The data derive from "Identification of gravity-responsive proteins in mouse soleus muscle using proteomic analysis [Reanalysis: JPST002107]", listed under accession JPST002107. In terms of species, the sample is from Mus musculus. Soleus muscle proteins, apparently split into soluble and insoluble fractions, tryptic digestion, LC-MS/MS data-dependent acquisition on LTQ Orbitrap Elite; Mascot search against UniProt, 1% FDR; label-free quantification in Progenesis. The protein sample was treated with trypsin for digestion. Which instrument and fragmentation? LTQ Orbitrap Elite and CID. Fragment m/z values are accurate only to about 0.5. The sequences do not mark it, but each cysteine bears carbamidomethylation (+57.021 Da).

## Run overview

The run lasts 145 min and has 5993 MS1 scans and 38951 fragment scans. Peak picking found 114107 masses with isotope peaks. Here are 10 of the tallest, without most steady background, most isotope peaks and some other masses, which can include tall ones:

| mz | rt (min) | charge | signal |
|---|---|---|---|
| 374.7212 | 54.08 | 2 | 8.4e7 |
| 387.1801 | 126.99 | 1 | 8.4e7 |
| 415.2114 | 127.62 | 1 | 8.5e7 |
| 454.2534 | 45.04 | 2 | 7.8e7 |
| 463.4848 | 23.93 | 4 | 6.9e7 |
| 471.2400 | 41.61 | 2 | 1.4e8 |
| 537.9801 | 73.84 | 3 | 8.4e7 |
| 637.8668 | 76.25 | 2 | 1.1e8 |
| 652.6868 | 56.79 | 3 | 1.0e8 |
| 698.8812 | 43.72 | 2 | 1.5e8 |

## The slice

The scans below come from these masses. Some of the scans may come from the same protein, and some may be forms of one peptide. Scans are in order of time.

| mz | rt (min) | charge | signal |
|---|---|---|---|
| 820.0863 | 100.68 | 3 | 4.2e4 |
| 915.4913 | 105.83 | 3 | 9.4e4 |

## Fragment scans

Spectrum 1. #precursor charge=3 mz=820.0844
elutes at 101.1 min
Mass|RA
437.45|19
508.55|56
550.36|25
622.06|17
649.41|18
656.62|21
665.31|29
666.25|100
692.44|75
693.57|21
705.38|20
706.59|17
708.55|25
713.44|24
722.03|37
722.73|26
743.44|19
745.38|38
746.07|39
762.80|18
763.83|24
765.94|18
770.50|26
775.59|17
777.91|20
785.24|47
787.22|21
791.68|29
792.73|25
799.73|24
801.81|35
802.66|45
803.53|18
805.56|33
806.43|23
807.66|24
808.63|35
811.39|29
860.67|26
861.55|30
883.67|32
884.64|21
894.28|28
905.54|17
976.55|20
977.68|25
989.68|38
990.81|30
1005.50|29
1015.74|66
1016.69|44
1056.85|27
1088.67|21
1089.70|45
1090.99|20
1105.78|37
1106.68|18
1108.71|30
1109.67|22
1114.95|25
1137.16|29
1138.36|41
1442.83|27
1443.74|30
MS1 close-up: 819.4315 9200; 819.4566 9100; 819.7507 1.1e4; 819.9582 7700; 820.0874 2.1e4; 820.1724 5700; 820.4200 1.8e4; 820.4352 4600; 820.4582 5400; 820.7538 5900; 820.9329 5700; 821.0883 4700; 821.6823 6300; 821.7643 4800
Candidate sequences: none found

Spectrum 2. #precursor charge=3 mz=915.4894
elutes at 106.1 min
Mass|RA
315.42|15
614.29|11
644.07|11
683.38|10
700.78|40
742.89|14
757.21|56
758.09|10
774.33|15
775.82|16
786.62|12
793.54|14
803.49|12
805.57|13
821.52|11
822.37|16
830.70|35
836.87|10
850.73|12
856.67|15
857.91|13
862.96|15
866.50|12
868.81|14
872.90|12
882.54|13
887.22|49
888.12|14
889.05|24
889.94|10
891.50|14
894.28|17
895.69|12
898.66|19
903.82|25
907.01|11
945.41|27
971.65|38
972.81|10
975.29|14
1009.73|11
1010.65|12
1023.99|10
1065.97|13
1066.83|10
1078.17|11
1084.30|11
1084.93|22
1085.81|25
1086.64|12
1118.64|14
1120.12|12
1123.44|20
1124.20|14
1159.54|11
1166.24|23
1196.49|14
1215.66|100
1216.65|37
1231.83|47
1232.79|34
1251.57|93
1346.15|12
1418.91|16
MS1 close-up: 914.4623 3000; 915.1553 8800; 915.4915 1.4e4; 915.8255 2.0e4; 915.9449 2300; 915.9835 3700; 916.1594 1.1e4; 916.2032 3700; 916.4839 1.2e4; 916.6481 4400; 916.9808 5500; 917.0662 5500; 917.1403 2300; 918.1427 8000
Candidate sequences:
1) KAFEEAEKN[Deamidated]APAIIFIDELDAIAPK (80%)
Ion assignments: 315.42 is y3+, 700.78 is b13++, 757.21 is y21+++ or b14++, 805.57 is b7+, 856.67 is y8+, 945.41 is b17++, 971.65 is y9+, 972.81 is y9+ 13C, 1009.73 is b18++, 1084.93 is y10+, 1159.54 is b21++, 1215.66 is b22++, 1231.83 is y11+, 1232.79 is y11+ 13C, 1251.57 is b23++

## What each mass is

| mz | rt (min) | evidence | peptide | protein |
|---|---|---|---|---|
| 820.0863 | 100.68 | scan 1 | not assigned | - |
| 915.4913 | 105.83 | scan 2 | KAFEEAEKN[Deamidated]APAIIFIDELDAIAPK (uncertain) | Vcp, if the peptide is right |